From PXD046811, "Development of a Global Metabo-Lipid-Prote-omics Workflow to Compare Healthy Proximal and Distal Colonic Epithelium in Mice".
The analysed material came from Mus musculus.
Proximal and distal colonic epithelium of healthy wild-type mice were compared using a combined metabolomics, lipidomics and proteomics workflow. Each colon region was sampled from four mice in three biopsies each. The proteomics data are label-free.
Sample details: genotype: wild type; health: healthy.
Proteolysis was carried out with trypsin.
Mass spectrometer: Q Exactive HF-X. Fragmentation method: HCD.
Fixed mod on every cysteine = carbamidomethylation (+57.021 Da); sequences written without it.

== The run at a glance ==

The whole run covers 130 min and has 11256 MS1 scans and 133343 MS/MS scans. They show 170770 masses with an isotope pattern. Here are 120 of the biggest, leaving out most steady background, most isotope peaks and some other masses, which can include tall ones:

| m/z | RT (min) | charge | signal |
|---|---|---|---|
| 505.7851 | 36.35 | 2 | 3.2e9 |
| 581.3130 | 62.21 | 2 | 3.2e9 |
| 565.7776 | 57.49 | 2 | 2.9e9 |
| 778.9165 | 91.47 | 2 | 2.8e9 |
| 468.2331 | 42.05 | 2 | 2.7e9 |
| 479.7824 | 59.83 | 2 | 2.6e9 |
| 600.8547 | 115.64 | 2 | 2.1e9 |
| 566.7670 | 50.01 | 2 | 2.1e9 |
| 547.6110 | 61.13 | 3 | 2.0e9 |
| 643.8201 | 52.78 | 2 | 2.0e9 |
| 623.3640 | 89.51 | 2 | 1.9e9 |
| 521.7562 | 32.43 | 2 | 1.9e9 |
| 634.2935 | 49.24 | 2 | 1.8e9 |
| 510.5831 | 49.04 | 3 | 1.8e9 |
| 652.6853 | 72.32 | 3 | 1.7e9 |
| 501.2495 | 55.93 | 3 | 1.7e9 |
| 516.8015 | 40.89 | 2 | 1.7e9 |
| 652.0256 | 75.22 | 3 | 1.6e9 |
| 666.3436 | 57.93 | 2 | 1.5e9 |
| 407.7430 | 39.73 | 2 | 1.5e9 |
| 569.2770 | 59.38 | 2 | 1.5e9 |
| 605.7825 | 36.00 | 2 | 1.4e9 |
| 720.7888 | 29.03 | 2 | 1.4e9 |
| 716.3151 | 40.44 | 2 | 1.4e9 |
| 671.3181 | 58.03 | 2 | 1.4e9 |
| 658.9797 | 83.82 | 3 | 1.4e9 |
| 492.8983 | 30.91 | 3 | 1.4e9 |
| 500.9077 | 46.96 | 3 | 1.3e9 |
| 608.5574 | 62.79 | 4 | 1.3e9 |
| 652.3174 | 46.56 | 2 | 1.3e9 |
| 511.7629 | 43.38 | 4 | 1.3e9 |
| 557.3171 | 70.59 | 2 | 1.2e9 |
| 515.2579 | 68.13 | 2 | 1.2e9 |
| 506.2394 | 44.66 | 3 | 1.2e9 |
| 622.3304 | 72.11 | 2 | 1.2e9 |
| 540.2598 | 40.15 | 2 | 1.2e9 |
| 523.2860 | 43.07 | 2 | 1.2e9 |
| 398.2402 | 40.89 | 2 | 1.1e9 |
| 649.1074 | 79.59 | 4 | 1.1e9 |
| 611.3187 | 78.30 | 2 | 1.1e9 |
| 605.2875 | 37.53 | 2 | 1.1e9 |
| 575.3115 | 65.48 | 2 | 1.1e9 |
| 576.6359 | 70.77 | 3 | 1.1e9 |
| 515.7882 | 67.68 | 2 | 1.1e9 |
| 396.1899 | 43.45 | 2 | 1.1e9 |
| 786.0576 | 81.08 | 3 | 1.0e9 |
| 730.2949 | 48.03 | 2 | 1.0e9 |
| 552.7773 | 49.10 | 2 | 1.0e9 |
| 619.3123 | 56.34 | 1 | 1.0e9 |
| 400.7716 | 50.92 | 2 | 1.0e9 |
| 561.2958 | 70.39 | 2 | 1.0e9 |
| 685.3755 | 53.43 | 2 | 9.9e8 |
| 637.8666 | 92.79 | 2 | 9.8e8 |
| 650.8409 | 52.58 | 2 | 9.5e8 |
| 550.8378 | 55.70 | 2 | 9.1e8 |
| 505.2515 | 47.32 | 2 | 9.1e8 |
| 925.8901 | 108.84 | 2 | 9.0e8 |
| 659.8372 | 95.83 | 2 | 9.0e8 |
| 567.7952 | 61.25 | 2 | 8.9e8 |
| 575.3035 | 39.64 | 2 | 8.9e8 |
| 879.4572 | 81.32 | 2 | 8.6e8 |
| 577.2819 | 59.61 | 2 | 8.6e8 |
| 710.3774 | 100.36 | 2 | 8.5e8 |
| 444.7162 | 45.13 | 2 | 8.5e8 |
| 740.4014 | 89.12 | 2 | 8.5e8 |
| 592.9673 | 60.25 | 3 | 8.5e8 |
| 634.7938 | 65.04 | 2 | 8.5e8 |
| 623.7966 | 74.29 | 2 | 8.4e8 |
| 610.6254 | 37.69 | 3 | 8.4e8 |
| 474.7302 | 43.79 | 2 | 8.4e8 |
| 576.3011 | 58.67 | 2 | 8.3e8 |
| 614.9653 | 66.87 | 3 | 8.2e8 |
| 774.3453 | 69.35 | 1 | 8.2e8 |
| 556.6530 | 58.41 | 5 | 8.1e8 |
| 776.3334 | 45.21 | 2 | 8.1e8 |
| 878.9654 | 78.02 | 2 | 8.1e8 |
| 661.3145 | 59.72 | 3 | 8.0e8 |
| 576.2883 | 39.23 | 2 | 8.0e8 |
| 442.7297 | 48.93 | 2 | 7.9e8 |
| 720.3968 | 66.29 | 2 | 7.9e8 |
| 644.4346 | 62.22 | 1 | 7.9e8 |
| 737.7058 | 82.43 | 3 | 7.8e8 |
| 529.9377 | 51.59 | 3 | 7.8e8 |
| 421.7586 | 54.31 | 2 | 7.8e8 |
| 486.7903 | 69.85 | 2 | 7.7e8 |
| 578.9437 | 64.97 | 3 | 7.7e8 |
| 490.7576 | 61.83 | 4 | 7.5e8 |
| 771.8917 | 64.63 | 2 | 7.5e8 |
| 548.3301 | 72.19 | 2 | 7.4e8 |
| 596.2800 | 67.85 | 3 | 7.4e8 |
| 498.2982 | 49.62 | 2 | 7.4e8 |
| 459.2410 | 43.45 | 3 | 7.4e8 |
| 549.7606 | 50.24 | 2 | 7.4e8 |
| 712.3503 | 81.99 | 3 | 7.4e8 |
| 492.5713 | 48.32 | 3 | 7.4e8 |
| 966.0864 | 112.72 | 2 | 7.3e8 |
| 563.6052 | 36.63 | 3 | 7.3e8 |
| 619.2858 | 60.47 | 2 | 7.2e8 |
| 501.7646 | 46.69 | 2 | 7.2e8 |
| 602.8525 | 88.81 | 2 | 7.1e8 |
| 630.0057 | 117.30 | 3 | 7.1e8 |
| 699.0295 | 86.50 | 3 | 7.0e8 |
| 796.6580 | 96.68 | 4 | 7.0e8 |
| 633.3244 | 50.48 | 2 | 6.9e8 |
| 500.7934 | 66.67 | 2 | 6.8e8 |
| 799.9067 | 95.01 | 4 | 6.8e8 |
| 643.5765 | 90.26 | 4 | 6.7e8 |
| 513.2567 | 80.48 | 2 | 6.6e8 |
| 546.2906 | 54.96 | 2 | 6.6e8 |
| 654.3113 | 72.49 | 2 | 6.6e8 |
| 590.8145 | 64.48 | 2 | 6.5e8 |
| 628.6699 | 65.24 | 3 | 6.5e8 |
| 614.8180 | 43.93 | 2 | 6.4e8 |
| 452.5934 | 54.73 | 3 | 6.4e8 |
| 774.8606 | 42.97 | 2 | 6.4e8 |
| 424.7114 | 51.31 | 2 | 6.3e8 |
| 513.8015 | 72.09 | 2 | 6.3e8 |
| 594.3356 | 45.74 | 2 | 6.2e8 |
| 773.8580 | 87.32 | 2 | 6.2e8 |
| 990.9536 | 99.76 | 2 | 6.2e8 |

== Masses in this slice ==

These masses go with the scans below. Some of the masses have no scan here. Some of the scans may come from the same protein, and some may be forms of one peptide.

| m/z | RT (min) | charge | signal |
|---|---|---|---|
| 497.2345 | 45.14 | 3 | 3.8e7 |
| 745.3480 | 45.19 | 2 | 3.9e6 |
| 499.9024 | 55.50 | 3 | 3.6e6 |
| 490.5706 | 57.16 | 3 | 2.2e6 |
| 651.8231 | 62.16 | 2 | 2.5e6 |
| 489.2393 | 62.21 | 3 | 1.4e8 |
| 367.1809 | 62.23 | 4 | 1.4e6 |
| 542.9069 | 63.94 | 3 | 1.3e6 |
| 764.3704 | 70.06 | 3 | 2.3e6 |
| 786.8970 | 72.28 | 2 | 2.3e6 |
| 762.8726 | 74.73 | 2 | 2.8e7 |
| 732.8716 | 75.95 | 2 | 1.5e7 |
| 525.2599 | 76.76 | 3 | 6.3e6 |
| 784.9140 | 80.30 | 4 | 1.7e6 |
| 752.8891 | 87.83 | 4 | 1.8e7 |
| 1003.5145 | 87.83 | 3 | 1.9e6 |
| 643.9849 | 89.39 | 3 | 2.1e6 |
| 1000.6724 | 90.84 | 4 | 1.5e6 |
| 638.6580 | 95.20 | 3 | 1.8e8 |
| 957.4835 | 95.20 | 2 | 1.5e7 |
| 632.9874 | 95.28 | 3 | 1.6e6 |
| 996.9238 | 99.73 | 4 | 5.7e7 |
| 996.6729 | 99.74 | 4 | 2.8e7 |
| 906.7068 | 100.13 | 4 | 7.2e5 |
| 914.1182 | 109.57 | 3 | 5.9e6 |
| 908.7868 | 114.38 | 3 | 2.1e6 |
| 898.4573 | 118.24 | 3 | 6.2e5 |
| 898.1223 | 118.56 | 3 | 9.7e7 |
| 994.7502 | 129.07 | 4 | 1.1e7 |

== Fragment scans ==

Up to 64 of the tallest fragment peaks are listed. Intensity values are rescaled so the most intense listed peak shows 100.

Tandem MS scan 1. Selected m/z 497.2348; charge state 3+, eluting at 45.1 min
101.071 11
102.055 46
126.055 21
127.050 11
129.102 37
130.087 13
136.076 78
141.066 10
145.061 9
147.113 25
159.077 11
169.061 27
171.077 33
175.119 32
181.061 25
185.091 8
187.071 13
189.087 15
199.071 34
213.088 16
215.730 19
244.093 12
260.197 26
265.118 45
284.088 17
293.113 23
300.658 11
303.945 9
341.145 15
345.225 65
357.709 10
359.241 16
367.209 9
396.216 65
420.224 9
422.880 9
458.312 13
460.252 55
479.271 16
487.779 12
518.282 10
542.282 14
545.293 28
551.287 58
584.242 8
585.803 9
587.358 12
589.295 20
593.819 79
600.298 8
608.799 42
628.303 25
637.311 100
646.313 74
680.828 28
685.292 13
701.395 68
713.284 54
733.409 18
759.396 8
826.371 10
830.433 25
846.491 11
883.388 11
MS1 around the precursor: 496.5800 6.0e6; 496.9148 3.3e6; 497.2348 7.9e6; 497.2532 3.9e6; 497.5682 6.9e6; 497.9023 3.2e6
Best match: ESGN[+0.9840]GRELGEDGLR, probability 99%
Protein: Aldehyde dehydrogenase X, mitochondrial (Aldh1b1, Q9CZS1)
Peak assignments: [(637.311, "y12++"), (646.313, "y6"), (345.225, "y3"), (551.287, "y10++"), (460.252, "y4"), (713.284, "b7-H2O"), (102.055, "a1"), (608.799, "y11++"), (199.071, "b2-H2O"), (175.119, "y1"), (680.828, "y13++"), (169.061, "int(GE-H2O)"), (628.303, "y6-H2O"), (589.295, "y5"), (189.087, "a2"), (542.282, "y10-H2O++"), (187.071, "int(GE)"), (127.050, "int(SG-H2O)"), (883.388, "b9-H2O"), (159.077, "int(GE-CO)"), (826.371, "b8-H2O"), (145.061, "int(SG)"), (759.396, "y7"), (584.242, "b6-H2O")]

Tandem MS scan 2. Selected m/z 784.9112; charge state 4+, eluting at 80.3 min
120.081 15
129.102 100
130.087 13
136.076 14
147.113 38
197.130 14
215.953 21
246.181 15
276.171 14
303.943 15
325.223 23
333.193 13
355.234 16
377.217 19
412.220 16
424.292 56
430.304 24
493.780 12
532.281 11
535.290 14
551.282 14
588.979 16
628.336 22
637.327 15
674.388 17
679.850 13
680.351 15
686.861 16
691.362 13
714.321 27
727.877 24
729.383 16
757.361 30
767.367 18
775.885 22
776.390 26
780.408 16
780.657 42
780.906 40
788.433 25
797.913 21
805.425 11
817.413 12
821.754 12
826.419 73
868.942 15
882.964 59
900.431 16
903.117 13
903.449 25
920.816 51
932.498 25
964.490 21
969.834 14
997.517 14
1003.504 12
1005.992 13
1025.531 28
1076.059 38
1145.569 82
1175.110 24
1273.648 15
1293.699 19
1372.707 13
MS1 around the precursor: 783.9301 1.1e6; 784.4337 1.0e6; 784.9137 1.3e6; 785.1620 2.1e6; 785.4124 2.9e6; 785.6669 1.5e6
Best match: KTFPTVNPTTGEVIGHVAEGDRADVDLAVK, probability 99%
Protein: Aldehyde dehydrogenase X, mitochondrial (Aldh1b1, Q9CZS1)
Peak assignments: [(129.102, "y1-H2O"), (1145.569, "b22-NH3++"), (826.419, "y16++"), (882.964, "y17++"), (920.816, "y27+++"), (780.657, "precursor-NH3++++"), (780.906, "precursor-NH3++++ iso1"), (147.113, "y1"), (1025.531, "y20++"), (788.433, "b7"), (903.449, "b26+++ iso1"), (932.498, "y18++"), (430.304, "y4"), (1175.110, "y23++"), (964.490, "b28+++"), (797.913, "y15++"), (377.217, "b3"), (674.388, "b6"), (780.408, "precursor-H2O++++"), (686.861, "b13++"), (729.383, "y14++"), (588.979, "y17+++"), (412.220, "int(PTVN)"), (120.081, "imm(F)"), (1273.648, "b12"), (637.327, "b12++"), (246.181, "y2"), (680.351, "y13++ iso1"), (969.834, "y28+++"), (997.517, "b29+++"), (535.290, "b10-H2O++"), (551.282, "y16+++"), (903.117, "b26+++"), (130.087, "y1-NH3"), (679.850, "y13++"), (1372.707, "b13"), (1003.504, "y29+++"), (817.413, "y16-H2O++"), (493.780, "y9++"), (821.754, "y24+++"), (532.281, "y15+++")]

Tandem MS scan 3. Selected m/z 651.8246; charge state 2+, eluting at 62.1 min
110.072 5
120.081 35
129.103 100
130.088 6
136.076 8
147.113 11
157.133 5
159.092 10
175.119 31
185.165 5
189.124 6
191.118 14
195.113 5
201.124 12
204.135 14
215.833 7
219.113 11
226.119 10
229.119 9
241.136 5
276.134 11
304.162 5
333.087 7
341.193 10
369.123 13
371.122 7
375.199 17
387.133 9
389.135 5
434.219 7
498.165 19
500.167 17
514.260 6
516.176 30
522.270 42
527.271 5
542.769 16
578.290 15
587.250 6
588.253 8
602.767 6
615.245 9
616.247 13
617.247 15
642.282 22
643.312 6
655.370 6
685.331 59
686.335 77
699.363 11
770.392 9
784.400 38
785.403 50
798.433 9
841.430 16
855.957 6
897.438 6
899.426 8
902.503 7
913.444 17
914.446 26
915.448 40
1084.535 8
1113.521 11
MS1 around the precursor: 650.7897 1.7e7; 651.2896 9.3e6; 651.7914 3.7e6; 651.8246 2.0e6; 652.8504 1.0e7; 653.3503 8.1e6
Best match: FAGWADKWHGK, probability 99%
Protein: Aldehyde dehydrogenase X, mitochondrial (Aldh1b1, Q9CZS1)
Peak assignments: [(129.103, "y1-H2O"), (120.081, "imm(F)"), (841.430, "y7"), (542.769, "y9++"), (578.290, "y10++"), (204.135, "y2"), (191.118, "a2"), (147.113, "y1"), (219.113, "b2"), (276.134, "b3"), (341.193, "y3"), (159.092, "imm(W)"), (770.392, "y6"), (1084.535, "y9"), (514.260, "y8++"), (130.088, "y1-NH3"), (655.370, "y5"), (643.312, "precursor-NH3++"), (110.072, "imm(H)"), (527.271, "y4")]

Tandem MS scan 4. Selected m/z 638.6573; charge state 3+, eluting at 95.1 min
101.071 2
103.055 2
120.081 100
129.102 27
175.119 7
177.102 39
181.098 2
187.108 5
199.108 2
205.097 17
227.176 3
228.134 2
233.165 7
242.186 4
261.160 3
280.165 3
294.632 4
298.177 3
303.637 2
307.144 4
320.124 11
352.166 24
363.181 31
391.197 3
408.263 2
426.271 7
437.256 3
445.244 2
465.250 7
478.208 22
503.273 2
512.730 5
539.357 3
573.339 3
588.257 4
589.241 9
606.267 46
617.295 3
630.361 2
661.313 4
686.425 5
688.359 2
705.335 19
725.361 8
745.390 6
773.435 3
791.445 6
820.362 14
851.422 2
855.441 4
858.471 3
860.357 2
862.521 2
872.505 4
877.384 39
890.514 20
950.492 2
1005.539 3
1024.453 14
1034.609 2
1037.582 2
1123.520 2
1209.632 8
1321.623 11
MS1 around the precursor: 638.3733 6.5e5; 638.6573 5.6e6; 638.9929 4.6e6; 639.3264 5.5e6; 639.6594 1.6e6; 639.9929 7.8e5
Best match: GFFIKPTVFGDVQDGMR, probability 99%
Protein: Aldehyde dehydrogenase X, mitochondrial (Aldh1b1, Q9CZS1)
Peak assignments: [(120.081, "imm(F)"), (606.267, "y5"), (177.102, "a2"), (877.384, "y8"), (363.181, "y3"), (352.166, "b3"), (478.208, "y4"), (890.514, "b8"), (705.335, "y6"), (205.097, "b2"), (820.362, "y7"), (1024.453, "y9"), (320.124, "int(FGD)"), (1321.623, "y12"), (589.241, "y5-NH3"), (1209.632, "b11"), (725.361, "y13++"), (465.250, "b4"), (175.119, "y1"), (426.271, "int(KPTV)"), (233.165, "int(FI-CO)"), (791.445, "b7"), (512.730, "y9++"), (661.313, "y12++"), (855.441, "y15++"), (242.186, "int(IK)"), (294.632, "y5-H2O++"), (588.257, "y5-H2O"), (872.505, "b8-H2O"), (298.177, "int(PTV)"), (617.295, "int(PTVFGD)"), (773.435, "b7-H2O"), (437.256, "a4"), (280.165, "int(PTV-H2O)"), (261.160, "int(FI)"), (303.637, "y5++"), (860.357, "y8-NH3"), (228.134, "int(VQ)"), (445.244, "int(PTVF)"), (1037.582, "b9"), (199.108, "int(PT)"), (101.071, "imm(Q)"), (181.098, "int(PT-H2O)"), (1123.520, "y10"), (862.521, "a8")]

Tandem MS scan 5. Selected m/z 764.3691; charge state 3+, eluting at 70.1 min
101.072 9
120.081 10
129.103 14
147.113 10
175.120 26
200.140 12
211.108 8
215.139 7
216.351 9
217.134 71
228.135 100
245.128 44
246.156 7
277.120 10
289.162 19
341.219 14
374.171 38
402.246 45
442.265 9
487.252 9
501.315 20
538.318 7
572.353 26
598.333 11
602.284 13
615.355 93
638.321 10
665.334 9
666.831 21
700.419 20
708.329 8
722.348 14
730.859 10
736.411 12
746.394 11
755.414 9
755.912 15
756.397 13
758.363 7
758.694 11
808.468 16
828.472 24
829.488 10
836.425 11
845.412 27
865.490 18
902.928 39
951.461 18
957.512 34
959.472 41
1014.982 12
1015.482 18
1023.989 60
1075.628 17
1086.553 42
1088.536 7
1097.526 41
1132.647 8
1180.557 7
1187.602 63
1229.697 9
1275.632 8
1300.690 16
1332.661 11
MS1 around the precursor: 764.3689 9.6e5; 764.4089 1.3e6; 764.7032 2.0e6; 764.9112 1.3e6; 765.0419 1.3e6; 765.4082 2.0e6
Best match: PFELDTQQGPQVDKEQFER, probability 99%
Protein: Aldehyde dehydrogenase X, mitochondrial (Aldh1b1, Q9CZS1)
Peak assignments: [(228.135, "int(QV)"), (217.134, "a2"), (1023.989, "y17++"), (245.128, "b2"), (1097.526, "y18++"), (959.472, "y16++"), (902.928, "y15++"), (374.171, "b3"), (845.412, "y14++"), (175.120, "y1"), (666.831, "y11++"), (1015.482, "y17-NH3++"), (951.461, "y7"), (722.348, "y12-NH3++"), (602.284, "b5"), (200.140, "int(QV-CO)"), (1014.982, "y17-H2O++"), (758.694, "precursor-NH3+++"), (1332.661, "y11"), (836.425, "y6"), (638.321, "y10++"), (277.120, "int(FE)"), (730.859, "y12++"), (120.081, "imm(F)"), (487.252, "b4"), (101.072, "imm(Q)"), (1275.632, "y10"), (708.329, "y5"), (758.363, "precursor-H2O+++")]

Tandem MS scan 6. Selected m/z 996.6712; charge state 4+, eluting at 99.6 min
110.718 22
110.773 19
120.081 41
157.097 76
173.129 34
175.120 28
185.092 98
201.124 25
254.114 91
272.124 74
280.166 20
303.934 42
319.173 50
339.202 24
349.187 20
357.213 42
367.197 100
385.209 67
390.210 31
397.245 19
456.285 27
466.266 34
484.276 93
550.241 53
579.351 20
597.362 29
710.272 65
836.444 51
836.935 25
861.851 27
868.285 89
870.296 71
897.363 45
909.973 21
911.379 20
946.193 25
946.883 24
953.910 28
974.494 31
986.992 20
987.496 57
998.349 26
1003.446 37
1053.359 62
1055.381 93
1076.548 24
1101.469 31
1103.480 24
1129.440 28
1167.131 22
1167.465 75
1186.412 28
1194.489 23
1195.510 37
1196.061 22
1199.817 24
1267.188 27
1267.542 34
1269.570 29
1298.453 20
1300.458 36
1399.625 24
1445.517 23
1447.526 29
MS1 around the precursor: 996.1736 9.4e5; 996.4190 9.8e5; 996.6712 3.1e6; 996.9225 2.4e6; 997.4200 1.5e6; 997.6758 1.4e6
Best match: SPSIVLADADMEHAVDQCHEALFFNMGQCCCAGSR, probability 99%
Protein: Aldehyde dehydrogenase X, mitochondrial (Aldh1b1, Q9CZS1)
Peak assignments: [(367.197, "b4-H2O"), (185.092, "b2"), (1055.381, "y9"), (484.276, "b5"), (254.114, "b3-H2O"), (157.097, "a2"), (1167.465, "y30+++"), (272.124, "b3"), (870.296, "y7"), (385.209, "b4"), (710.272, "y6"), (550.241, "y5"), (836.444, "b9-H2O"), (319.173, "y3"), (357.213, "a4"), (120.081, "imm(F)"), (1300.458, "y11"), (466.266, "b5-H2O"), (173.129, "int(SI-CO)"), (390.210, "y4"), (597.362, "b6"), (1447.526, "y12"), (1186.412, "y10"), (175.120, "y1"), (456.285, "a5"), (1267.188, "y33+++"), (998.349, "y8"), (201.124, "int(SI)"), (1103.480, "b20++"), (1399.625, "b25++"), (579.351, "b6-H2O"), (397.245, "int(PSIV)")]

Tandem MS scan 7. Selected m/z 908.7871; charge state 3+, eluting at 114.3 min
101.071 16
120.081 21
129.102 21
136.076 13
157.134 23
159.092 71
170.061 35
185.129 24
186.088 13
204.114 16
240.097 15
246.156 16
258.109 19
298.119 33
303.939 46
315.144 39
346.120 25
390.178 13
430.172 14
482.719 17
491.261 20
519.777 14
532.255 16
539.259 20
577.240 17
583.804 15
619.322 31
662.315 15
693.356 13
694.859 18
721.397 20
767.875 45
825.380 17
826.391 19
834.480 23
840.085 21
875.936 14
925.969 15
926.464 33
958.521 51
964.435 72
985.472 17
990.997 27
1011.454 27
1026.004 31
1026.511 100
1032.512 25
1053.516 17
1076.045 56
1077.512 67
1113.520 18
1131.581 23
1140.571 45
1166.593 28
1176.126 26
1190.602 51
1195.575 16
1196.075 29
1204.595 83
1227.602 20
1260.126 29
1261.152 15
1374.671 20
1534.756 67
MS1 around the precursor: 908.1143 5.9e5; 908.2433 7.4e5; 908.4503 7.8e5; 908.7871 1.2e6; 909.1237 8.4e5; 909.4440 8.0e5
Best match: HEPVGVCGQIIPW[+31.9898]NFPLVMQGWK, probability 35%
Protein: Aldehyde dehydrogenase X, mitochondrial (Aldh1b1, Q9CZS1), if the peptide is right
Peak assignments: [(964.435, "b9"), (159.092, "imm(W)"), (1077.512, "b10"), (1534.756, "y12"), (958.521, "y8"), (1190.602, "b11"), (767.875, "y12++"), (619.322, "b6"), (346.120, "int(CGQ)"), (1131.581, "y19++"), (120.081, "imm(F)"), (129.102, "y1-H2O"), (539.259, "b10++"), (577.240, "int(PW[+31.9898]NF)"), (1053.516, "y17++"), (482.719, "b9++"), (101.071, "imm(Q)"), (430.172, "int(PW[+31.9898]N)"), (390.178, "b7++")]

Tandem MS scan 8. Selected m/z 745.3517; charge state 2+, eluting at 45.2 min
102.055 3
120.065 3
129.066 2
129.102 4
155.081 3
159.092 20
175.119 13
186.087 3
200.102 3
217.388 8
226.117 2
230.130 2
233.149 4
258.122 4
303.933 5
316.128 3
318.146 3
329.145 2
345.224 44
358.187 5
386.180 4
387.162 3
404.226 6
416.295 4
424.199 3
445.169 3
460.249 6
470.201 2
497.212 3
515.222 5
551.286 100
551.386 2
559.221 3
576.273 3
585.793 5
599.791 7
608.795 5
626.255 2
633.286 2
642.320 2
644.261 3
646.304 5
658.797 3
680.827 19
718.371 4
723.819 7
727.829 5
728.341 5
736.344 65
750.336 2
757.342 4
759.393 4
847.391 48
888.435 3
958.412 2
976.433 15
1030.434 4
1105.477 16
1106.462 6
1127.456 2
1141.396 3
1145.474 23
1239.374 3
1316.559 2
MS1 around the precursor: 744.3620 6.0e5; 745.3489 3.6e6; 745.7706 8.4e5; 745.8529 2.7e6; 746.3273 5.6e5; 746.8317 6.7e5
Same neutral mass as scan 1, at another charge and at about the same time. Recurring here: that scan's y1, y3, y4, y6, y7, y10++, y11++ and y13++.
Best match: ESGN[+0.9840]GRELGEDGLR, probability 90%
Protein: Aldehyde dehydrogenase X, mitochondrial (Aldh1b1, Q9CZS1)
Peak assignments: [(551.286, "y10++"), (736.344, "precursor-H2O++"), (345.224, "y3"), (1145.474, "b11"), (680.827, "y13++"), (175.119, "y1"), (599.791, "y11-H2O++"), (460.249, "y4"), (646.304, "y6"), (608.795, "y11++"), (1030.434, "b10"), (759.393, "y7"), (102.055, "a1"), (888.435, "y8"), (1127.456, "b11-H2O")]

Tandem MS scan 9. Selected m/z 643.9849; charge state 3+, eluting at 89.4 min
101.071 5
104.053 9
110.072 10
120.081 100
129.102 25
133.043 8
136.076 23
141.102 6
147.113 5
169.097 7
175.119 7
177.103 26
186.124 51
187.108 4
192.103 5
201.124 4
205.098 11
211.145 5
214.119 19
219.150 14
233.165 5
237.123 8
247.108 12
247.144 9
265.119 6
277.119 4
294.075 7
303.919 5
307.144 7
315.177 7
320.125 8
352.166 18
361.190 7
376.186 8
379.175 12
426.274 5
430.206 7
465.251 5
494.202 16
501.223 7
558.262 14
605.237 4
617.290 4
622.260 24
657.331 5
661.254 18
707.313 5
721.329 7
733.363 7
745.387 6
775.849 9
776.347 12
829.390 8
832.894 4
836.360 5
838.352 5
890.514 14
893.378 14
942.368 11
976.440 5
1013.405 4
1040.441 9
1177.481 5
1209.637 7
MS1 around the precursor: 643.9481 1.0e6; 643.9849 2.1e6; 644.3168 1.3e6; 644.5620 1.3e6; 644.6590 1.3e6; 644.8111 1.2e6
Against scan 4, this peptide measures about 15.98 Da heavier. Shared peaks include scan 4's b2, b3, b4, b8, b11 and y1. Moved by the same mass: that scan's y4 to 494.202, y5 to 622.260, y6 to 721.329, y7 to 836.360, y8 to 893.378.
Best match: GFFIKPTVFGDVQDGM[+15.9949]R, probability 90%
Protein: Aldehyde dehydrogenase X, mitochondrial (Aldh1b1, Q9CZS1)
Peak assignments: [(120.081, "imm(F)"), (177.103, "a2"), (622.260, "y5"), (352.166, "b3"), (494.202, "y4"), (893.378, "y8"), (219.150, "int(VF-CO)"), (558.262, "y5-CH4SO"), (890.514, "b8"), (379.175, "y3"), (205.098, "b2"), (1040.441, "y9"), (247.144, "int(VF)"), (104.053, "imm(M)"), (320.125, "int(FGD)"), (1209.637, "b11"), (721.329, "y6"), (430.206, "y4-CH4SO"), (315.177, "y3-CH4SO"), (733.363, "y13++"), (175.119, "y1"), (465.251, "b4"), (836.360, "y7"), (101.071, "imm(Q)"), (426.274, "int(KPTV)"), (657.331, "y6-CH4SO"), (605.237, "y5-NH3"), (201.124, "int(TV)"), (617.290, "int(PTVFGD)")]

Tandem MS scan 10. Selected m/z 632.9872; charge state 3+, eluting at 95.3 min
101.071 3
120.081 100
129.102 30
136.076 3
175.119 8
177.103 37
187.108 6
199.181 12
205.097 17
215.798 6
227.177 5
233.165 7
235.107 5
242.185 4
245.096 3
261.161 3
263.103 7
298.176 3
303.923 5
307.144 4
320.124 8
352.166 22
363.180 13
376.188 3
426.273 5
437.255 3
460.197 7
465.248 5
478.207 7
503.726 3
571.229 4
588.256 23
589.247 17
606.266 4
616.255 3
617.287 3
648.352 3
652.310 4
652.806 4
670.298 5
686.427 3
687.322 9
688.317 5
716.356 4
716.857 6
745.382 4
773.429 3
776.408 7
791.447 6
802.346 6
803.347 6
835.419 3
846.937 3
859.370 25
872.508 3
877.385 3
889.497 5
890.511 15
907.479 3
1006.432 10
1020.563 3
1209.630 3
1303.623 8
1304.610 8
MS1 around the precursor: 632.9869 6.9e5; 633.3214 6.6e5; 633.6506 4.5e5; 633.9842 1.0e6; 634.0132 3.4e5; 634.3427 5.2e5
Best match: GFFIKPTVFGDVQ[-17.0265]DGMR, probability 35%
Protein: Aldehyde dehydrogenase X, mitochondrial (Aldh1b1, Q9CZS1), if the peptide is right
Peak assignments: [(120.081, "imm(F)"), (177.103, "a2"), (352.166, "b3"), (205.097, "b2"), (589.247, "y5"), (890.511, "b8"), (363.180, "y3"), (175.119, "y1"), (320.124, "int(FGD)"), (1304.610, "y12"), (460.197, "y4-H2O"), (233.165, "int(FI-CO)"), (478.207, "y4"), (803.347, "y7"), (716.857, "y13++"), (791.447, "b7"), (426.273, "int(KPTV)"), (465.248, "b4"), (688.317, "y6"), (670.298, "y6-H2O"), (242.185, "int(IK)"), (652.806, "y12++"), (571.229, "y5-H2O"), (1209.630, "b11"), (298.176, "int(PTV)"), (872.508, "b8-H2O"), (846.937, "y15++"), (437.255, "b8-NH3++"), (1020.563, "b9-NH3"), (773.429, "b7-H2O"), (261.161, "int(FI)")]

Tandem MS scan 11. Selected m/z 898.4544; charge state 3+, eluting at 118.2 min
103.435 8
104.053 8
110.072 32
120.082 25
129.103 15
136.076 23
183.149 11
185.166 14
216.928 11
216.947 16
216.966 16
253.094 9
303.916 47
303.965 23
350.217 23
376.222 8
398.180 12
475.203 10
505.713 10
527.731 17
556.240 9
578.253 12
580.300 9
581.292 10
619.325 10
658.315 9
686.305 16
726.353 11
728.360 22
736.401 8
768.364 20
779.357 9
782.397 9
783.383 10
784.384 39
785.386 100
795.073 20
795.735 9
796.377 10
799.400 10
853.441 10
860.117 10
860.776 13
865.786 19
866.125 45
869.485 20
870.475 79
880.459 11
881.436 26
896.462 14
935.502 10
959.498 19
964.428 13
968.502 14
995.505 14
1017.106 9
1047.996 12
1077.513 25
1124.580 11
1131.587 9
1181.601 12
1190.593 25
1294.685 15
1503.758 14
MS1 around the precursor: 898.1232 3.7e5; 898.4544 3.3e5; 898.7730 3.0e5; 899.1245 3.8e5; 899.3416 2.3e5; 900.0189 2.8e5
Best match: unknown

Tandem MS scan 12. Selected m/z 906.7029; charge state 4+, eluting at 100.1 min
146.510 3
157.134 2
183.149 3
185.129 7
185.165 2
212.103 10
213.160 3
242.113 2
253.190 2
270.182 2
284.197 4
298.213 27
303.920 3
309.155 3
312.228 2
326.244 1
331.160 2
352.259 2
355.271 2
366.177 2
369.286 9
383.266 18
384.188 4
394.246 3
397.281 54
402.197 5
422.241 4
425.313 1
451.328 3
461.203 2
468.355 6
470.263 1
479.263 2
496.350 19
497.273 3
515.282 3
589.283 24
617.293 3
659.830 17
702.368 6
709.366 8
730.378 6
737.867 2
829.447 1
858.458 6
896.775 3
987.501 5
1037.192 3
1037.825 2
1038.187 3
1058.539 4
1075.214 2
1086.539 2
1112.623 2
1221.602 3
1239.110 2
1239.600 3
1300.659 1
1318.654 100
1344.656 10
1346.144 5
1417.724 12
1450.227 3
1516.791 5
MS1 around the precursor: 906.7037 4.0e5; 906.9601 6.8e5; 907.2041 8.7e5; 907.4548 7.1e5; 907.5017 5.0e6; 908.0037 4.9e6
Best match: STAAALPNPIPNPEICYNKLFINNEWHDAVSK, probability 60%
Protein: Aldehyde dehydrogenase X, mitochondrial (Aldh1b1, Q9CZS1), if the peptide is right
Peak assignments: [(1318.654, "b24-NH3++"), (1344.656, "y22++"), (709.366, "b8-NH3"), (402.197, "b5"), (422.241, "int(LPNP)"), (384.188, "b5-H2O"), (896.775, "y22+++"), (497.273, "b6-H2O"), (515.282, "b6"), (1037.192, "y26+++"), (242.113, "b3-H2O"), (1239.110, "y20++"), (331.160, "b4")]

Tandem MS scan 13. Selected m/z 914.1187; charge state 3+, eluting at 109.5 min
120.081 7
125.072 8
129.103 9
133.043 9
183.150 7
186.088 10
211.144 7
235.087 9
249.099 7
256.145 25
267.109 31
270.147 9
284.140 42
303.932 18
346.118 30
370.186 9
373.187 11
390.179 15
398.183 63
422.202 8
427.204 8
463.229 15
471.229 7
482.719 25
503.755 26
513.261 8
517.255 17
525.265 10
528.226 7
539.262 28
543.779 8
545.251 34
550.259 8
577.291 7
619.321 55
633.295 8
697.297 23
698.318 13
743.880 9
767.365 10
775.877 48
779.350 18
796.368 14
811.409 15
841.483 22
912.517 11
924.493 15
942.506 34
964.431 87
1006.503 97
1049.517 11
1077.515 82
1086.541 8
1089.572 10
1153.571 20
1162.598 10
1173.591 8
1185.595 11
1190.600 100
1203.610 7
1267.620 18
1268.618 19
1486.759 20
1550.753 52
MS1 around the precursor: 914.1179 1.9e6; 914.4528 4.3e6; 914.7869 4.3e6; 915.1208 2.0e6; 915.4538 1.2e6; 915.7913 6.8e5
Best match: HEPVGVCGQIIPWNFPLVM[+15.9949]QGW[+31.9898]K, probability 85%
Protein: Aldehyde dehydrogenase X, mitochondrial (Aldh1b1, Q9CZS1)
Peak assignments: [(1190.600, "b11"), (1006.503, "y8"), (964.431, "b9"), (1077.515, "b10"), (398.183, "int(PWN)"), (619.321, "b6"), (1550.753, "y12"), (775.877, "y12++"), (284.140, "int(PW)"), (545.251, "int(PWNF)"), (942.506, "y8-CH4SO"), (267.109, "b2"), (346.118, "int(CGQ)"), (539.262, "b10++"), (503.755, "y8++"), (256.145, "int(PW-CO)"), (482.719, "b9++"), (697.297, "y5"), (1153.571, "y9"), (1268.618, "y10 iso1"), (1267.620, "y10"), (779.350, "b7"), (390.179, "b7++"), (463.229, "b4"), (796.368, "y6"), (1049.517, "a10"), (186.088, "int(GQ)"), (1162.598, "a11"), (767.365, "y12-NH3++"), (1089.572, "y9-CH4SO"), (743.880, "y12-CH4SO++"), (133.043, "imm(C(cam))"), (129.103, "y1-H2O"), (422.202, "y3"), (633.295, "y5-CH4SO"), (550.259, "y4"), (1203.610, "y10-CH4SO"), (211.144, "int(IP)"), (577.291, "y9++"), (249.099, "b2-H2O"), (120.081, "imm(F)"), (183.150, "int(IP-CO)")]

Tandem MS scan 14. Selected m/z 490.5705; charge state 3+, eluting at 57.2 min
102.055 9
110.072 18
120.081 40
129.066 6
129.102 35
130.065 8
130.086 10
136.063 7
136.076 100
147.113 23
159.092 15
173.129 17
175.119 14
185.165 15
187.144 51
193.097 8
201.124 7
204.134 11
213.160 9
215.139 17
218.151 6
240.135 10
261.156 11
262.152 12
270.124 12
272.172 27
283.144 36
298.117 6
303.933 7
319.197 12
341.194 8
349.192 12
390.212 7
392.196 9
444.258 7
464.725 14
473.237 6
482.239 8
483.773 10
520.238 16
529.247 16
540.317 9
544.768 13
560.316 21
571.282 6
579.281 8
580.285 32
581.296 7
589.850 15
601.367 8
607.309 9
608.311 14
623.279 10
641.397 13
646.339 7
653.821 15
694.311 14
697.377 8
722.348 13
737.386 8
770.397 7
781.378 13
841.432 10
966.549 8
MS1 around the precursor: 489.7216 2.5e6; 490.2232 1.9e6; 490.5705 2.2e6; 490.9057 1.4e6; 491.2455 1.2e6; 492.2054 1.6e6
Against scan 3, the neutral mass is about 167.06 Da heavier. Shared peaks include that scan's y1, y2, y3, y6 and y7.
Best match: YFAGW[+3.9949]ADKWHGK, probability 85%
Protein: Aldehyde dehydrogenase X, mitochondrial (Aldh1b1, Q9CZS1)
Peak assignments: [(136.076, "imm(Y)"), (120.081, "imm(F)"), (283.144, "a2"), (129.102, "y1-H2O"), (580.285, "y10++"), (147.113, "y1"), (110.072, "imm(H)"), (653.821, "y11++"), (159.092, "imm(W)"), (544.768, "y9++"), (204.134, "y2"), (841.432, "y7"), (130.086, "y1-NH3"), (341.194, "y3"), (770.397, "y6"), (571.282, "y10-H2O++")]

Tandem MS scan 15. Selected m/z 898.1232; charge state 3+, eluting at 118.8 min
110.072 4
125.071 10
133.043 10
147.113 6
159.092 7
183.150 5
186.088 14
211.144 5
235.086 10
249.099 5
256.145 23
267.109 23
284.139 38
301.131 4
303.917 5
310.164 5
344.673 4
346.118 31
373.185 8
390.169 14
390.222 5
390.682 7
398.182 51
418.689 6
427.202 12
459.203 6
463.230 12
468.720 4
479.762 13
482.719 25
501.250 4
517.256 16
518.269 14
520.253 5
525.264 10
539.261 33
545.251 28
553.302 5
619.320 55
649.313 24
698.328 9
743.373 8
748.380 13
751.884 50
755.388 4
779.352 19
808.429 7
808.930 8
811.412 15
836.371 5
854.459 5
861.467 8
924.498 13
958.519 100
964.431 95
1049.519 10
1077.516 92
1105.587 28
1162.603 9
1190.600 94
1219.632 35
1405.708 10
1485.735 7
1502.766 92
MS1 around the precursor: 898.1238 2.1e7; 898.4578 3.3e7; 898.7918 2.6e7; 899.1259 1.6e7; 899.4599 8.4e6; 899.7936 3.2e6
Relative to scan 13, the neutral mass is about 47.99 Da lighter. Shared peaks include that scan's b4, b6, b7, b9, b9++, b10, b10++ and b11. Shifted by that mass, divided by the ion's charge: scan 13's y5 to 649.313, y6 to 748.380, y8 to 958.519, y8++ to 479.762, y9 to 1105.587.
Best match: HEPVGVCGQIIPWNFPLVMQGWK, probability 99%
Protein: Aldehyde dehydrogenase X, mitochondrial (Aldh1b1, Q9CZS1)
Peak assignments: [(958.519, "y8"), (964.431, "b9"), (1190.600, "b11"), (1502.766, "y12"), (1077.516, "b10"), (619.320, "b6"), (398.182, "int(PWN)"), (751.884, "y12++"), (284.139, "int(PW)"), (1219.632, "y10"), (539.261, "b10++"), (346.118, "int(CGQ)"), (545.251, "int(PWNF)"), (1105.587, "y9"), (482.719, "b9++"), (649.313, "y5"), (267.109, "b2"), (256.145, "int(PW-CO)"), (779.352, "b7"), (518.269, "y4"), (186.088, "int(GQ)"), (748.380, "y6"), (479.762, "y8++"), (463.230, "b4"), (133.043, "imm(C(cam))"), (1405.708, "y11"), (1049.519, "a10"), (1162.603, "a11"), (743.373, "y12-NH3++"), (808.930, "y13++ iso1"), (373.185, "y3-NH3"), (861.467, "y7"), (1485.735, "y12-NH3"), (159.092, "imm(W)"), (808.429, "y13++"), (418.689, "b8++"), (459.203, "int(CGQI)"), (147.113, "y1"), (211.144, "int(IP)"), (836.371, "b8"), (310.164, "b6++"), (520.253, "b5"), (553.302, "y9++"), (249.099, "b2-H2O"), (183.150, "int(IP-CO)"), (110.072, "imm(H)"), (301.131, "int(WN)"), (501.250, "y4-NH3"), (755.388, "int(PWNFPL)")]

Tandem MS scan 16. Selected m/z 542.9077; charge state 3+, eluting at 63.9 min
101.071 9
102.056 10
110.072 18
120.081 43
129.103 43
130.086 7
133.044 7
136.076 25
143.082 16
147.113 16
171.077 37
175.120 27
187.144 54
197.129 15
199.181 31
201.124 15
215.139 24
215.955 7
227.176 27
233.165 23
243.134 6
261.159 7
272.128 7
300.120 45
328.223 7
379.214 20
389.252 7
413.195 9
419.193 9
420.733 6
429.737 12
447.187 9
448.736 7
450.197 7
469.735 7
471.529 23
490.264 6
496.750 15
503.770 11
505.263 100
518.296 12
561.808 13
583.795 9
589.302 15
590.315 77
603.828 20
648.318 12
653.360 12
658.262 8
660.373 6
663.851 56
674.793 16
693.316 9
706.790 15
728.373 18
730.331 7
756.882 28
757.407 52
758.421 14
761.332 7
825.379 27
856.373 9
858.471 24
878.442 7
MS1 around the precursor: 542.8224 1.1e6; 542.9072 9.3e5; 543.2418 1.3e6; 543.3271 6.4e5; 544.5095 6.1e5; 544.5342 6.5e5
Best match: TIPM[+15.9949]DGEHFCFTR, probability 90%
Protein: Aldehyde dehydrogenase X, mitochondrial (Aldh1b1, Q9CZS1)
Peak assignments: [(187.144, "a2"), (120.081, "imm(F)"), (175.120, "y1"), (215.139, "b2"), (471.529, "y11+++"), (110.072, "imm(H)"), (674.793, "y11-CH4SO++"), (706.790, "y11++"), (197.129, "b2-H2O"), (102.056, "imm(E)"), (658.262, "y10++"), (133.044, "imm(C(cam))"), (730.331, "y5")]

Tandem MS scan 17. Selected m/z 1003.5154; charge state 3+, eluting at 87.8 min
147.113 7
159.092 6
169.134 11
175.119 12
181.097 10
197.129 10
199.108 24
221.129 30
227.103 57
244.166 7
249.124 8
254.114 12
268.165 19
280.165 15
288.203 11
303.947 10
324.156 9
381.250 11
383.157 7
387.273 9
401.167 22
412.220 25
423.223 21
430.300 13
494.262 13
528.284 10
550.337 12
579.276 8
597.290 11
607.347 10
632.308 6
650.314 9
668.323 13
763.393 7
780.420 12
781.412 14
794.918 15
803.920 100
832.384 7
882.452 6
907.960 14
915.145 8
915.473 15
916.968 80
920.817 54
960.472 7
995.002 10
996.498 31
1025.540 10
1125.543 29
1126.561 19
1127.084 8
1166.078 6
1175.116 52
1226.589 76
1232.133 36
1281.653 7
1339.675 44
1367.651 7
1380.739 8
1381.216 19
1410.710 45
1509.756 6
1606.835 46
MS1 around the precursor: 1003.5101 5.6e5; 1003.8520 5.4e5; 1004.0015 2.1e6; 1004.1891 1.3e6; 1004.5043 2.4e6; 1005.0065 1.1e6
Against scan 2, this peptide measures about 128.09 Da lighter. Recurring here: that scan's y1, y4, y20++, y23++ and y27+++. Moved by the same mass: that scan's b3 to 249.124 (b2 here).
Best match: TFPTVNPTTGEVIGHVAEGDRADVDLAVK, probability 90%
Protein: Aldehyde dehydrogenase X, mitochondrial (Aldh1b1, Q9CZS1)
Peak assignments: [(916.968, "b18-H2O++"), (1226.589, "b12-H2O"), (920.817, "y27+++"), (1175.116, "y23++"), (1339.675, "b13-H2O"), (1232.133, "y24++"), (221.129, "a2"), (1125.543, "b22++"), (412.220, "int(PTVN)"), (401.167, "int(ADVD)"), (1126.561, "y22++"), (430.300, "y4"), (1025.540, "y20++"), (528.284, "b5-H2O"), (249.124, "b2"), (1380.739, "y27++"), (147.113, "y1"), (1281.653, "y25++"), (1166.078, "y23-H2O++")]

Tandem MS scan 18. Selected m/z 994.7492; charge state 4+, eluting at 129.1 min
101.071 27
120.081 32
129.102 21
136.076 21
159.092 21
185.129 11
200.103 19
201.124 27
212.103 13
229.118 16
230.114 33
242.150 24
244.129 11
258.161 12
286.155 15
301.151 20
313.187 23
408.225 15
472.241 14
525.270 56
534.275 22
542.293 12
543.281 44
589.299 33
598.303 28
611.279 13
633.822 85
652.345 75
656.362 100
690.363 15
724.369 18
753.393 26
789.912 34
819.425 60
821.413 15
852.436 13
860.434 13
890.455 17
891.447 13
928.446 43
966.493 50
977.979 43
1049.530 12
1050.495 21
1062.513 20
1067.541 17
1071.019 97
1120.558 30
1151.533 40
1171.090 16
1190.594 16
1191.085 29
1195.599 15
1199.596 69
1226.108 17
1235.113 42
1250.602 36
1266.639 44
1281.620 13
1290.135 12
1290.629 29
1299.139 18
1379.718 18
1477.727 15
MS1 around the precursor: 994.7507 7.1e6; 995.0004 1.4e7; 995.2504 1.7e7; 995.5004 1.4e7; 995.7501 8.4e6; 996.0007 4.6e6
Best match: DLDKAIYFTQALQAGTVWVNTYNIVTCHTPFGGFK, probability 99%
Protein: Aldehyde dehydrogenase X, mitochondrial (Aldh1b1, Q9CZS1)
Peak assignments: [(656.362, "b6"), (1071.019, "y18++"), (633.822, "b11++"), (652.345, "y6"), (1199.596, "y21++"), (819.425, "b7"), (525.270, "b5-H2O"), (966.493, "b8"), (1266.639, "b11"), (543.281, "b5"), (977.979, "y17++"), (928.446, "y16++"), (1235.113, "y22++"), (1151.533, "y10"), (1250.602, "y11"), (789.912, "b14++"), (230.114, "int(TQ)"), (589.299, "b10-H2O++"), (120.081, "imm(F)"), (1120.558, "y19++"), (1290.629, "y23-NH3++"), (1191.085, "y21-NH3++"), (598.303, "b10++"), (101.071, "imm(Q)"), (201.124, "a2"), (753.393, "y7"), (242.150, "int(LQ)"), (313.187, "int(QAL)"), (534.275, "b9++"), (129.102, "y1-H2O"), (136.076, "imm(Y)"), (159.092, "imm(W)"), (1062.513, "y18-NH3++"), (301.151, "int(TQA)"), (200.103, "int(QA)"), (1379.718, "b12"), (1299.139, "y23++"), (890.455, "y8"), (1226.108, "y22-H2O++"), (1067.541, "b9"), (229.118, "b2"), (690.363, "b12++"), (408.225, "y4"), (286.155, "int(VW)"), (1195.599, "b10"), (1477.727, "y13"), (472.241, "b4"), (860.434, "b16-NH3++"), (212.103, "int(TQ-H2O)"), (1049.530, "b9-H2O"), (1290.135, "y23-H2O++"), (258.161, "int(VW-CO)"), (185.129, "int(AI)"), (244.129, "int(DK)")]

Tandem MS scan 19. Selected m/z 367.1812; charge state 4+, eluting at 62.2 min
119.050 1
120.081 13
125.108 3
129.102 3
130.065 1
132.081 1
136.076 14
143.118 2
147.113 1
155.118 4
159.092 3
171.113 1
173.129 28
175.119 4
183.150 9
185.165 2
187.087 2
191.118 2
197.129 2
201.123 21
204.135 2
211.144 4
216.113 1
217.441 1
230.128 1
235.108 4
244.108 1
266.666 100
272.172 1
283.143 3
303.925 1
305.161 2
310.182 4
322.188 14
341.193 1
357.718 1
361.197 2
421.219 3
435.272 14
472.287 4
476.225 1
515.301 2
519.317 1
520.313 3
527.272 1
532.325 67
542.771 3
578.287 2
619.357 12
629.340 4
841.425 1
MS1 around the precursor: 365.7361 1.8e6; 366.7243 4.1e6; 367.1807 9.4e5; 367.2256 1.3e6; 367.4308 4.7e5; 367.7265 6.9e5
Against scan 14, the neutral mass is about 3.99 Da lighter. Shared peaks include that scan's y1, y2, y3 and y7. Shifted by that mass, divided by the ion's charge: that scan's y9++ to 542.771, y10++ to 578.287.
Best match: YFAGWADKWHGK, probability 90%
Protein: Aldehyde dehydrogenase X, mitochondrial (Aldh1b1, Q9CZS1)
Peak assignments: [(136.076, "imm(Y)"), (120.081, "imm(F)"), (159.092, "imm(W)"), (129.102, "y1-H2O"), (421.219, "y7++"), (542.771, "y9++"), (283.143, "a2"), (204.135, "y2"), (578.287, "y10++"), (841.425, "y7"), (147.113, "y1"), (341.193, "y3"), (527.272, "y4")]

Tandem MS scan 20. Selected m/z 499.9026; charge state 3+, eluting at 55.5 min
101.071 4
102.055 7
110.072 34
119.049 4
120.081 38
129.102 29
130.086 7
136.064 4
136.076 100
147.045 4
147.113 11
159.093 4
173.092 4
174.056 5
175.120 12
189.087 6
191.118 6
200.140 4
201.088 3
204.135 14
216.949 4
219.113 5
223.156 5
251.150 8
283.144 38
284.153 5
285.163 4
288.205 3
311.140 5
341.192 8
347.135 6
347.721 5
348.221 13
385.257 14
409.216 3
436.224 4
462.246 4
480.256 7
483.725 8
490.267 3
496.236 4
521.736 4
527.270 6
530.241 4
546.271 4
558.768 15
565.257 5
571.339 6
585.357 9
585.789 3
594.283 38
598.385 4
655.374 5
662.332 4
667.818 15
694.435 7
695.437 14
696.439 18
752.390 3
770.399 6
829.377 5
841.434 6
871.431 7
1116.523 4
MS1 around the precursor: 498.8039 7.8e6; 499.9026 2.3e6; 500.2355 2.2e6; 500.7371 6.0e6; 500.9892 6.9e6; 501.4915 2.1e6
Compared with scan 19, this peptide measures about 31.99 Da heavier. Shared peaks include that scan's y1, y2, y3, y4 and y7. Shifted by that mass, divided by the ion's charge: scan 19's y9++ to 558.768, y10++ to 594.283.
Best match: YFAGW[+31.9898]ADKWHGK, probability 90%
Protein: Aldehyde dehydrogenase X, mitochondrial (Aldh1b1, Q9CZS1)
Peak assignments: [(136.076, "imm(Y)"), (594.283, "y10++"), (283.144, "a2"), (120.081, "imm(F)"), (110.072, "imm(H)"), (129.102, "y1-H2O"), (667.818, "y11++"), (558.768, "y9++"), (204.135, "y2"), (147.113, "y1"), (341.192, "y3"), (130.086, "y1-NH3"), (770.399, "y6"), (841.434, "y7"), (347.135, "int(AGW[+31.9898])"), (191.118, "int(FA-CO)"), (527.270, "y4"), (219.113, "int(FA)"), (655.374, "y5"), (311.140, "b2"), (159.093, "imm(W)"), (521.736, "y8-NH3++"), (1116.523, "y9"), (752.390, "y6-H2O")]

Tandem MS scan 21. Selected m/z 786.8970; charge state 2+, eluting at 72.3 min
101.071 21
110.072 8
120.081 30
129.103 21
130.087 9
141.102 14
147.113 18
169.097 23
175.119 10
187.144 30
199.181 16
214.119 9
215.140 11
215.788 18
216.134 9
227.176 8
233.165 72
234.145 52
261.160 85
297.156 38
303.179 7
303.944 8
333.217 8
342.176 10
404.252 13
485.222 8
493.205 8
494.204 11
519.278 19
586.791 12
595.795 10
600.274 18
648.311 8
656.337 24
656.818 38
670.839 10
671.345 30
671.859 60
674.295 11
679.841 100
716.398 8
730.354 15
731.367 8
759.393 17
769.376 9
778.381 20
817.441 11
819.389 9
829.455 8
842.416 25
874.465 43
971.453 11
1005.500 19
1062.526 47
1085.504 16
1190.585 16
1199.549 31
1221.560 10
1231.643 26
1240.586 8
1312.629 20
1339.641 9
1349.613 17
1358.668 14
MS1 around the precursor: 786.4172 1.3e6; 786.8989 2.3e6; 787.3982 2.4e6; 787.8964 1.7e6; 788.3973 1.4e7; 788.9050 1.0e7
Best match: LFINNEWHDAVSK, probability 99%
Protein: Aldehyde dehydrogenase X, mitochondrial (Aldh1b1, Q9CZS1)
Peak assignments: [(261.160, "b2"), (233.165, "a2"), (234.145, "y2"), (656.818, "y11++"), (1199.549, "y10"), (120.081, "imm(F)"), (842.416, "y7"), (656.337, "y6"), (129.103, "y1-H2O"), (778.381, "precursor-NH3++"), (1312.629, "y11"), (519.278, "y5"), (147.113, "y1"), (600.274, "y10++"), (1085.504, "y9"), (730.354, "y12++"), (404.252, "y4"), (971.453, "y8"), (342.176, "int(INN)"), (1339.641, "b11"), (216.134, "y2-H2O"), (130.087, "y1-NH3"), (648.311, "y11-NH3++"), (731.367, "b6"), (110.072, "imm(H)"), (333.217, "y3"), (1240.586, "b10")]

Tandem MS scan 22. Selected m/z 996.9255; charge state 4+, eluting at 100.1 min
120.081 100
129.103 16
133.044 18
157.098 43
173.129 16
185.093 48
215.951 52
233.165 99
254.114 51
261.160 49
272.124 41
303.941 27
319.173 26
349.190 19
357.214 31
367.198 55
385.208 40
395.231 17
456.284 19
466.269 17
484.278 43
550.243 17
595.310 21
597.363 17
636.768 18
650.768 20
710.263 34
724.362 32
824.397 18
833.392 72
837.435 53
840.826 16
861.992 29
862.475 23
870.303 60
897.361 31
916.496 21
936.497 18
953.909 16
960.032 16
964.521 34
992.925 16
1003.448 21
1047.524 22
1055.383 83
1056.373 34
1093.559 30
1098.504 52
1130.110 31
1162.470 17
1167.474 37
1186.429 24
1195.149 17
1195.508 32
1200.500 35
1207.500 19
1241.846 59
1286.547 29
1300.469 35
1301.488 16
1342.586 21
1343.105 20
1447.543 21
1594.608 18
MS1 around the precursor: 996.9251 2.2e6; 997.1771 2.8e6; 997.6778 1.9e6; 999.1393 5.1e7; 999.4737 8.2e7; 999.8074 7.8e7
Best match: SPSIVLADADMEHAVDQ[+0.9840]CHEALFFNMGQCCCAGSR, probability 25%; SPSIVLADADMEHAVDQCHEALFFNMGQCCCAGSR via the M+1 peak, probability 15%
Protein: Aldehyde dehydrogenase X, mitochondrial (Aldh1b1, Q9CZS1), if the peptide is right
Peak assignments (top candidate): [(120.081, "imm(F)"), (233.165, "int(LF-CO)"), (1055.383, "y9"), (870.303, "y7"), (1241.846, "b33+++"), (367.198, "b4-H2O"), (254.114, "b3-H2O"), (261.160, "int(LF)"), (185.093, "b2"), (157.098, "a2"), (484.278, "b5"), (272.124, "b3"), (385.208, "b4"), (1300.469, "y11"), (1130.110, "y29+++"), (357.214, "a4"), (319.173, "y3"), (1186.429, "y10"), (1447.543, "y12"), (1343.105, "b24++"), (456.284, "a5"), (133.044, "imm(C(cam))"), (1594.608, "y13"), (597.363, "b6"), (550.243, "y5"), (466.269, "b5-H2O")]

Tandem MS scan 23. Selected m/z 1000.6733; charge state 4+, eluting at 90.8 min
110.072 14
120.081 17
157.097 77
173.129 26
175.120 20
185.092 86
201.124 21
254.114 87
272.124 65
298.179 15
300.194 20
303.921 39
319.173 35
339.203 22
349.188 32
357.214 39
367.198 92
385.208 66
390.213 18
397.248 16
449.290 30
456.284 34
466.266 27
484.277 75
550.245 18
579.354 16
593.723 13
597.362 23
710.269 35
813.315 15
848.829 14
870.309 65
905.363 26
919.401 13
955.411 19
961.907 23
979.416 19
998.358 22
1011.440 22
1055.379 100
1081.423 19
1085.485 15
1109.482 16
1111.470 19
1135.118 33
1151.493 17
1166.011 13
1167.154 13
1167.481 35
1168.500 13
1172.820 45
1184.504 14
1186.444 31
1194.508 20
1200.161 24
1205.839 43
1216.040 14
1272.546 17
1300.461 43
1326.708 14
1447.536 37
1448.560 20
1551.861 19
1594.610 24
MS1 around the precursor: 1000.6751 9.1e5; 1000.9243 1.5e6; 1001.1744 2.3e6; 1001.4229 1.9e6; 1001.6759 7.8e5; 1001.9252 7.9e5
Compared with scan 6, this peptide measures about 16.01 Da heavier. The peaks in common include scan 6's y4, y5, y6, y7, y8, y9, y11 and y12. Shifted by that mass, divided by the ion's charge: that scan's b20++ to 1111.470, y30+++ to 1172.820, y33+++ to 1272.546.
Best match: SPSIVLADADM[+15.9949]EHAVDQCHEALFFNMGQCCCAGSR, probability 99%
Protein: Aldehyde dehydrogenase X, mitochondrial (Aldh1b1, Q9CZS1)
Peak assignments: [(1055.379, "y9"), (367.198, "b4-H2O"), (254.114, "b3-H2O"), (185.092, "b2"), (157.097, "a2"), (484.277, "b5"), (385.208, "b4"), (870.309, "y7"), (272.124, "b3"), (1172.820, "y30+++"), (1205.839, "y31+++"), (1300.461, "y11"), (357.214, "a4"), (1447.536, "y12"), (710.269, "y6"), (319.173, "y3"), (456.284, "a5"), (1135.118, "y29+++"), (1186.444, "y10"), (466.266, "b5-H2O"), (173.129, "int(SI-CO)"), (1594.610, "y13"), (597.362, "b6"), (998.358, "y8"), (201.124, "int(SI)"), (175.120, "y1"), (300.194, "int(SIV)"), (1111.470, "b20++"), (550.245, "y5"), (390.213, "y4"), (1272.546, "y33+++"), (120.081, "imm(F)"), (579.354, "b6-H2O"), (397.248, "int(PSIV)"), (298.179, "int(PSI)"), (110.072, "imm(H)"), (593.723, "y10++")]

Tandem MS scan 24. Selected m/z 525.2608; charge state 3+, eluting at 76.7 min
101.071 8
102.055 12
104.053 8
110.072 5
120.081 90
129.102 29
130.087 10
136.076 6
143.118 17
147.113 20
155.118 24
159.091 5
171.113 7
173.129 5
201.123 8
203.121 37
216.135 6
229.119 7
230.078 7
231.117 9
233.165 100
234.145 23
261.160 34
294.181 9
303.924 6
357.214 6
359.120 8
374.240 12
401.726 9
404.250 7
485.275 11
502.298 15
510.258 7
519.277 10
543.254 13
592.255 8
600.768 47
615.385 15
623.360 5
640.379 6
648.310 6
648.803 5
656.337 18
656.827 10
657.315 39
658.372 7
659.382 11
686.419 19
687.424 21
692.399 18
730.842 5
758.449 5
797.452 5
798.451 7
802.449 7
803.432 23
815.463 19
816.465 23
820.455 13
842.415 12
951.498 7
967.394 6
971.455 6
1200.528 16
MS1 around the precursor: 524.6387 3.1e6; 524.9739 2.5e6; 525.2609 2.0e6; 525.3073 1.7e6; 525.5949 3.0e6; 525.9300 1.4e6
Compared with scan 21, this peptide measures about 0.98 Da heavier. The peaks in common include that scan's b2, y1, y2, y4, y5, y6, y7 and y8. Moved by the same mass, divided by the ion's charge: scan 21's y10 to 1200.528, y10++ to 600.768, y11++ to 657.315, y12++ to 730.842.
Best match: LFIN[+0.9840]NEWHDAVSK, probability 95%; LFINN[+0.9840]EWHDAVSK, probability 5%
Too few site-determining ions to place the modification firmly.
Protein: Aldehyde dehydrogenase X, mitochondrial (Aldh1b1, Q9CZS1)
Peak assignments (top candidate): [(233.165, "a2"), (120.081, "imm(F)"), (600.768, "y10++"), (657.315, "y11++"), (261.160, "b2"), (129.102, "y1-H2O"), (234.145, "y2"), (147.113, "y1"), (656.337, "y6"), (143.118, "int(AV-CO)"), (1200.528, "y10"), (543.254, "y9++"), (842.415, "y7"), (102.055, "imm(E)"), (374.240, "b3"), (519.277, "y5"), (130.087, "y1-NH3"), (201.123, "int(IN[+0.9840]-CO)"), (359.120, "int(N[+0.9840]NE)"), (592.255, "y10-NH3++"), (230.078, "int(N[+0.9840]N)"), (229.119, "int(IN[+0.9840])"), (171.113, "int(AV)"), (404.250, "y4"), (216.135, "y2-H2O"), (971.455, "y8"), (648.310, "y11-H2O++"), (648.803, "y11-NH3++"), (110.072, "imm(H)"), (730.842, "y12++"), (159.091, "imm(W)")]

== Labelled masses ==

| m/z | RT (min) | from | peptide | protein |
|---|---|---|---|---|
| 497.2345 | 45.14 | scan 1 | ESGN[+0.9840]GRELGEDGLR | Aldh1b1 |
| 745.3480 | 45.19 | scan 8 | ESGN[+0.9840]GRELGEDGLR | Aldh1b1 |
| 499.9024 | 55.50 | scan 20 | YFAGW[+31.9898]ADKWHGK | Aldh1b1 |
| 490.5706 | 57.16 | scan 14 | YFAGW[+3.9949]ADKWHGK | Aldh1b1 |
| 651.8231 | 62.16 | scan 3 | FAGWADKWHGK | Aldh1b1 |
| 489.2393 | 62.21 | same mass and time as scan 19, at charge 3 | YFAGWADKWHGK | Aldh1b1 |
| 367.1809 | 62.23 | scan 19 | YFAGWADKWHGK | Aldh1b1 |
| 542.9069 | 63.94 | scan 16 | TIPM[+15.9949]DGEHFCFTR | Aldh1b1 |
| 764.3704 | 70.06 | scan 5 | PFELDTQQGPQVDKEQFER | Aldh1b1 |
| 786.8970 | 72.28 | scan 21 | LFINNEWHDAVSK | Aldh1b1 |
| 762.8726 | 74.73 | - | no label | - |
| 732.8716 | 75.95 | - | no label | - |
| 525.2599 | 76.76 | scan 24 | LFIN[+0.9840]NEWHDAVSK (site uncertain) | Aldh1b1 |
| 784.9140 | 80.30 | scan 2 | KTFPTVNPTTGEVIGHVAEGDRADVDLAVK | Aldh1b1 |
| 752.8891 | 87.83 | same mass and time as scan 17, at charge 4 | TFPTVNPTTGEVIGHVAEGDRADVDLAVK | Aldh1b1 |
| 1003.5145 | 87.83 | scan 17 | TFPTVNPTTGEVIGHVAEGDRADVDLAVK | Aldh1b1 |
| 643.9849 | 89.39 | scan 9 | GFFIKPTVFGDVQDGM[+15.9949]R | Aldh1b1 |
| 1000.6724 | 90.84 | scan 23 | SPSIVLADADM[+15.9949]EHAVDQCHEALFFNMGQCCCAGSR | Aldh1b1 |
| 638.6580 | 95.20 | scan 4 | GFFIKPTVFGDVQDGMR | Aldh1b1 |
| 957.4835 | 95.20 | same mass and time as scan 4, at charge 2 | GFFIKPTVFGDVQDGMR | Aldh1b1 |
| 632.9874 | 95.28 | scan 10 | GFFIKPTVFGDVQ[-17.0265]DGMR (only a guess) | Aldh1b1, if the peptide is right |
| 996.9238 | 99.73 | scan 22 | SPSIVLADADMEHAVDQ[+0.9840]CHEALFFNMGQCCCAGSR (only a guess) | Aldh1b1, if the peptide is right |
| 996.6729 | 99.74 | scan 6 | SPSIVLADADMEHAVDQCHEALFFNMGQCCCAGSR | Aldh1b1 |
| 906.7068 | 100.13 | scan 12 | STAAALPNPIPNPEICYNKLFINNEWHDAVSK (uncertain) | Aldh1b1, if the peptide is right |
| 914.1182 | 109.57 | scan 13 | HEPVGVCGQIIPWNFPLVM[+15.9949]QGW[+31.9898]K | Aldh1b1 |
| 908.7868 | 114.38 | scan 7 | HEPVGVCGQIIPW[+31.9898]NFPLVMQGWK (only a guess) | Aldh1b1, if the peptide is right |
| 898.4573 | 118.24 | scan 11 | no label | - |
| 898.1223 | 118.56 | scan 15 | HEPVGVCGQIIPWNFPLVMQGWK | Aldh1b1 |
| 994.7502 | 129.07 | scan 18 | DLDKAIYFTQALQAGTVWVNTYNIVTCHTPFGGFK | Aldh1b1 |

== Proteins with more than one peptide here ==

- Scans 1, 2, 3, 4, 5, 6, 8, 9, 13, 14, 15, 16, 17, 18, 19, 20, 21, 23 and 24: 12 peptides of Aldehyde dehydrogenase X, mitochondrial (Aldh1b1, Q9CZS1). These scans cover residues 41-83, 150-197, 292-326, 353-371, 397-413 and 454-502 of its 519 residues. Scans 7, 10, 12 and 22 may belong here too.